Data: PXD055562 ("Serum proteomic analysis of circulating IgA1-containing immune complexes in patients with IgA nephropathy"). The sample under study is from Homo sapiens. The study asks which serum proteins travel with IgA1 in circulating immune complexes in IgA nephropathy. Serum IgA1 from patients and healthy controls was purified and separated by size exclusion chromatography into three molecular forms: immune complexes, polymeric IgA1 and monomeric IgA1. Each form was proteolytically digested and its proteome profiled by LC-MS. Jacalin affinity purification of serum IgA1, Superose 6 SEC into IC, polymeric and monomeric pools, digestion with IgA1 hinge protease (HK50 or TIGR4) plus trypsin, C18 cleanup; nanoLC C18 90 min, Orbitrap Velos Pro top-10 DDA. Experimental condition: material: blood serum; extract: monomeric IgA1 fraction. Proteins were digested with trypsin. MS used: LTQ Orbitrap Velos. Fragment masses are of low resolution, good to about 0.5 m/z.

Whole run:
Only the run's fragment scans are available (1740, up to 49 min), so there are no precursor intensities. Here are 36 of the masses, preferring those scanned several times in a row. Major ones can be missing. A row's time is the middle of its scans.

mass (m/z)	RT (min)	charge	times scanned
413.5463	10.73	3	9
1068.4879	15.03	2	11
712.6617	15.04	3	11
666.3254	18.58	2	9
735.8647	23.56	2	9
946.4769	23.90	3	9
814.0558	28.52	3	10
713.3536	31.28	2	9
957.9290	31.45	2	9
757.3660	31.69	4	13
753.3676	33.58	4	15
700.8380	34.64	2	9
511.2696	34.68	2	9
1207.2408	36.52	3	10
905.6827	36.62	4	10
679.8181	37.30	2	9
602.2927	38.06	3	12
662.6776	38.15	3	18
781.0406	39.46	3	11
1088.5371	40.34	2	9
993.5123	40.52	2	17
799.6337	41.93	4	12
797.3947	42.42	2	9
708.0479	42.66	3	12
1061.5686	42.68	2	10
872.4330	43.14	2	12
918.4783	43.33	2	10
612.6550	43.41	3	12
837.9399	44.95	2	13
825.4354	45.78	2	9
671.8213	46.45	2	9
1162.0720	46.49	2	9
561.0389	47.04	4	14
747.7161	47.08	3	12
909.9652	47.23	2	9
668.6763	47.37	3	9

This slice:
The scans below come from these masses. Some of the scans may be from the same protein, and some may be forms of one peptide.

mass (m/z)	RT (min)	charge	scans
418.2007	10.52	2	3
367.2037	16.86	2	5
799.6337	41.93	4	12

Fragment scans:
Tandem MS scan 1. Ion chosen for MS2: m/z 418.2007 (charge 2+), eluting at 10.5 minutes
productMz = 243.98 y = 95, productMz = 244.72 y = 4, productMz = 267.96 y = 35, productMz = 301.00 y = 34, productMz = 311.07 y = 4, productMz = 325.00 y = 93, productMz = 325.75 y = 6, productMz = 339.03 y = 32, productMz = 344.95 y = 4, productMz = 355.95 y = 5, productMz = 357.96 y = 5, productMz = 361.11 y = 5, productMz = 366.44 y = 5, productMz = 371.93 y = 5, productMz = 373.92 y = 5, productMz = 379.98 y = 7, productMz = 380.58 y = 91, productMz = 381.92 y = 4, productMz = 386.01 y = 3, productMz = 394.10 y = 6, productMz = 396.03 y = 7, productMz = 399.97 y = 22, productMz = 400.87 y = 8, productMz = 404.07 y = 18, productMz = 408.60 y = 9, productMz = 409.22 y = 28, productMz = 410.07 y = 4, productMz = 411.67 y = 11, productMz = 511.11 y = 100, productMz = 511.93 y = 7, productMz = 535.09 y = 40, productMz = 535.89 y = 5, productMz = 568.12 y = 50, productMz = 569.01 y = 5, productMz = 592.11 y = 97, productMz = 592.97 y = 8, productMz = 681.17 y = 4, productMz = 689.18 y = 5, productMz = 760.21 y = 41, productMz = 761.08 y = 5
Marked peaks:
y3 +PAG 243.98
y4 +G 301.00
b6 535.09
b7 +G 592.11
b8 +P 689.18
b9 +A 760.21
parent-H2O^2+ 409.22
b7 13C 592.97
b9 13C 761.08
Sequences that fit:
1. GEPGPPGPAG	55%
Protein: Collectin-12 (COLEC12, Q5KU26) (or a close relative), if the peptide is right

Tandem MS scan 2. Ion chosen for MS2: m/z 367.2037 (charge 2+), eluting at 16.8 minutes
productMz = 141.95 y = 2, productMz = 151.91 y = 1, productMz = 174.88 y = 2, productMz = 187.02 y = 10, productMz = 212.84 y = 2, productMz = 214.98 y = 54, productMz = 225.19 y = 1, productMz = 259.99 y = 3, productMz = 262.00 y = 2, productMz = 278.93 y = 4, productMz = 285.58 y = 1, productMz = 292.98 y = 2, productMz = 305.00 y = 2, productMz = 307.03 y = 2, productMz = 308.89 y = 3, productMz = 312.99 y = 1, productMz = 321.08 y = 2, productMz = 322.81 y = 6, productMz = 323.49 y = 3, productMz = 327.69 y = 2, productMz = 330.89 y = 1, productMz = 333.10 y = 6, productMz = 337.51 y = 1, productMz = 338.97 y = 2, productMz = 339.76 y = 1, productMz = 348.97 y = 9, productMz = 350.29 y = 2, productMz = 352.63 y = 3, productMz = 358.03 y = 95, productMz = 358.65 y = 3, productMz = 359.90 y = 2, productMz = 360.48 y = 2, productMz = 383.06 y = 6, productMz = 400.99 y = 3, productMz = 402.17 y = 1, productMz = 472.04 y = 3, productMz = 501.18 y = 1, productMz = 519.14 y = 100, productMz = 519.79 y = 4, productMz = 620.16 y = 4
Marked peaks: no assignments
Sequences that fit: no peptide assigned

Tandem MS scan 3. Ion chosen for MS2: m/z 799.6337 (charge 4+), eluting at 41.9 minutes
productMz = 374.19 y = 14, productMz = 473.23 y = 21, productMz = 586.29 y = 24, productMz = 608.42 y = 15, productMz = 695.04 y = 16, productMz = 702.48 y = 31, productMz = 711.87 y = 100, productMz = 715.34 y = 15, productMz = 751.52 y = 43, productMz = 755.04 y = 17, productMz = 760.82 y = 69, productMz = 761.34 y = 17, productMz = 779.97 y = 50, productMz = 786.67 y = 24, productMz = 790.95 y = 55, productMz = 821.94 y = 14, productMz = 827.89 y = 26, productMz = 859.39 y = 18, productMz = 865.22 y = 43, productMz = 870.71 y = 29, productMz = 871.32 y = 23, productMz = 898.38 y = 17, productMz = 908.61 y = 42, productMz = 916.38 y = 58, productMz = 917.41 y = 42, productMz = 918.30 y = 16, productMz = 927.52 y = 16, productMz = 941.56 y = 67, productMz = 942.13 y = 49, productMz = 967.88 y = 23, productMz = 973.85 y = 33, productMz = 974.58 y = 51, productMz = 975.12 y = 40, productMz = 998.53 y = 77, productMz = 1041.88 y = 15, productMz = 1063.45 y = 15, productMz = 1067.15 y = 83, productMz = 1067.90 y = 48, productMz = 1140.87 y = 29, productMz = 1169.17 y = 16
Marked peaks:
y4 374.19
y5 +V 473.23
y6 +I 586.29
y7 +E 715.34
y9 +GS 859.39
y10 +G 916.38
y11 +F 1063.45
y19^2+ 1041.88
y19^3+ 695.04
y27^3+ 973.85
b11^2+ 608.42
b14^2+ +QNN 786.67
b18^2+ 1067.15
b18^3+ 711.87
b19^2+ +F 1140.87
b19^3+ 760.82
b20^2+ +G 1169.17
b20^3+ 779.97
b22^3+ +GS 827.89
b24^3+ +EI 908.61
b26^3+ +VV 974.58
y10-H2O 898.38
b25^3+ or y26^3+ 941.56
b27^3+ or b9-NH3 998.53
y10 13C 917.41
Sequences that fit:
1. NYPHTSVTDVTQNNFHNYFGGSEIVVAGK	90%
Protein: Inter-alpha-trypsin inhibitor heavy chain H2 (ITIH2, P19823)

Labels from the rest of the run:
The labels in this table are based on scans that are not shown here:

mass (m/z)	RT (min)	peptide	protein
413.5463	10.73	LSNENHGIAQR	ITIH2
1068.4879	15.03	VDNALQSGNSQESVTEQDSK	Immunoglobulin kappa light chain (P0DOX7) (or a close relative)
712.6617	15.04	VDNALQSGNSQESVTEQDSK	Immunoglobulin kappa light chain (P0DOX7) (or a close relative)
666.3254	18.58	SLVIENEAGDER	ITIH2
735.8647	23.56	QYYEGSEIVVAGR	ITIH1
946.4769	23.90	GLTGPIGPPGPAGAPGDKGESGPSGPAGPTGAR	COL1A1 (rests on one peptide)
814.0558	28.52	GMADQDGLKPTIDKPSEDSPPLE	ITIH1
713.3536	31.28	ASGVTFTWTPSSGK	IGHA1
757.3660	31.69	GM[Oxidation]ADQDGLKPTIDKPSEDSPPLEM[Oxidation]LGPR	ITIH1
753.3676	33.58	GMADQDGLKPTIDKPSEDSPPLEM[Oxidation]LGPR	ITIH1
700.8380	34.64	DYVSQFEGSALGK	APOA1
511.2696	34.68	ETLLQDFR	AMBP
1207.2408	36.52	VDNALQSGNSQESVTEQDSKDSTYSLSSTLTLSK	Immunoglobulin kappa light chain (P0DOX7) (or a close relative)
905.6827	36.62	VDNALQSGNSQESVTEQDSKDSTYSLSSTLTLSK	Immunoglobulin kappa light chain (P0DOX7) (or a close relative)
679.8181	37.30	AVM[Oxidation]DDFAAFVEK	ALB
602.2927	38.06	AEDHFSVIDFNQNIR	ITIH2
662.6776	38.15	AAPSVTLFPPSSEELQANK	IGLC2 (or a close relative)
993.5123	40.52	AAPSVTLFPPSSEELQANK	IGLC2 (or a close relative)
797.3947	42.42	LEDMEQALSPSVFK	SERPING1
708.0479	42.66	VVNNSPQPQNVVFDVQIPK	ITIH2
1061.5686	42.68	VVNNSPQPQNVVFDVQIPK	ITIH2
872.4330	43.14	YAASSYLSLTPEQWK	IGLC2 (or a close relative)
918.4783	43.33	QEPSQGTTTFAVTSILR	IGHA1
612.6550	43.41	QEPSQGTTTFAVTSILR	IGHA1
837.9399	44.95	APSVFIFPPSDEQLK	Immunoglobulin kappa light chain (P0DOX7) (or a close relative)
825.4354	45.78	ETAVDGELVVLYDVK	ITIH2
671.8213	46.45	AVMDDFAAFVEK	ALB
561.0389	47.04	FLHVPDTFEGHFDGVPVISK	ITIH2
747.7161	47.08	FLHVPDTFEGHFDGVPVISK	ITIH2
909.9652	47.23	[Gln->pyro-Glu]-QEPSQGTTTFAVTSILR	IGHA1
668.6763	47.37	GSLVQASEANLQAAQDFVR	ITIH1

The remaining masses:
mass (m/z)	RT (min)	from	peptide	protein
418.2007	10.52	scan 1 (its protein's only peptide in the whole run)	GEPGPPGPAG (uncertain)	COLEC12 (or a close relative), if the peptide is right (rests on one peptide)
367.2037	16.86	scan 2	unassigned	-
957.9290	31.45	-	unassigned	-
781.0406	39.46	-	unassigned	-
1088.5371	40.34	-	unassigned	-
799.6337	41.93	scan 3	NYPHTSVTDVTQNNFHNYFGGSEIVVAGK	ITIH2
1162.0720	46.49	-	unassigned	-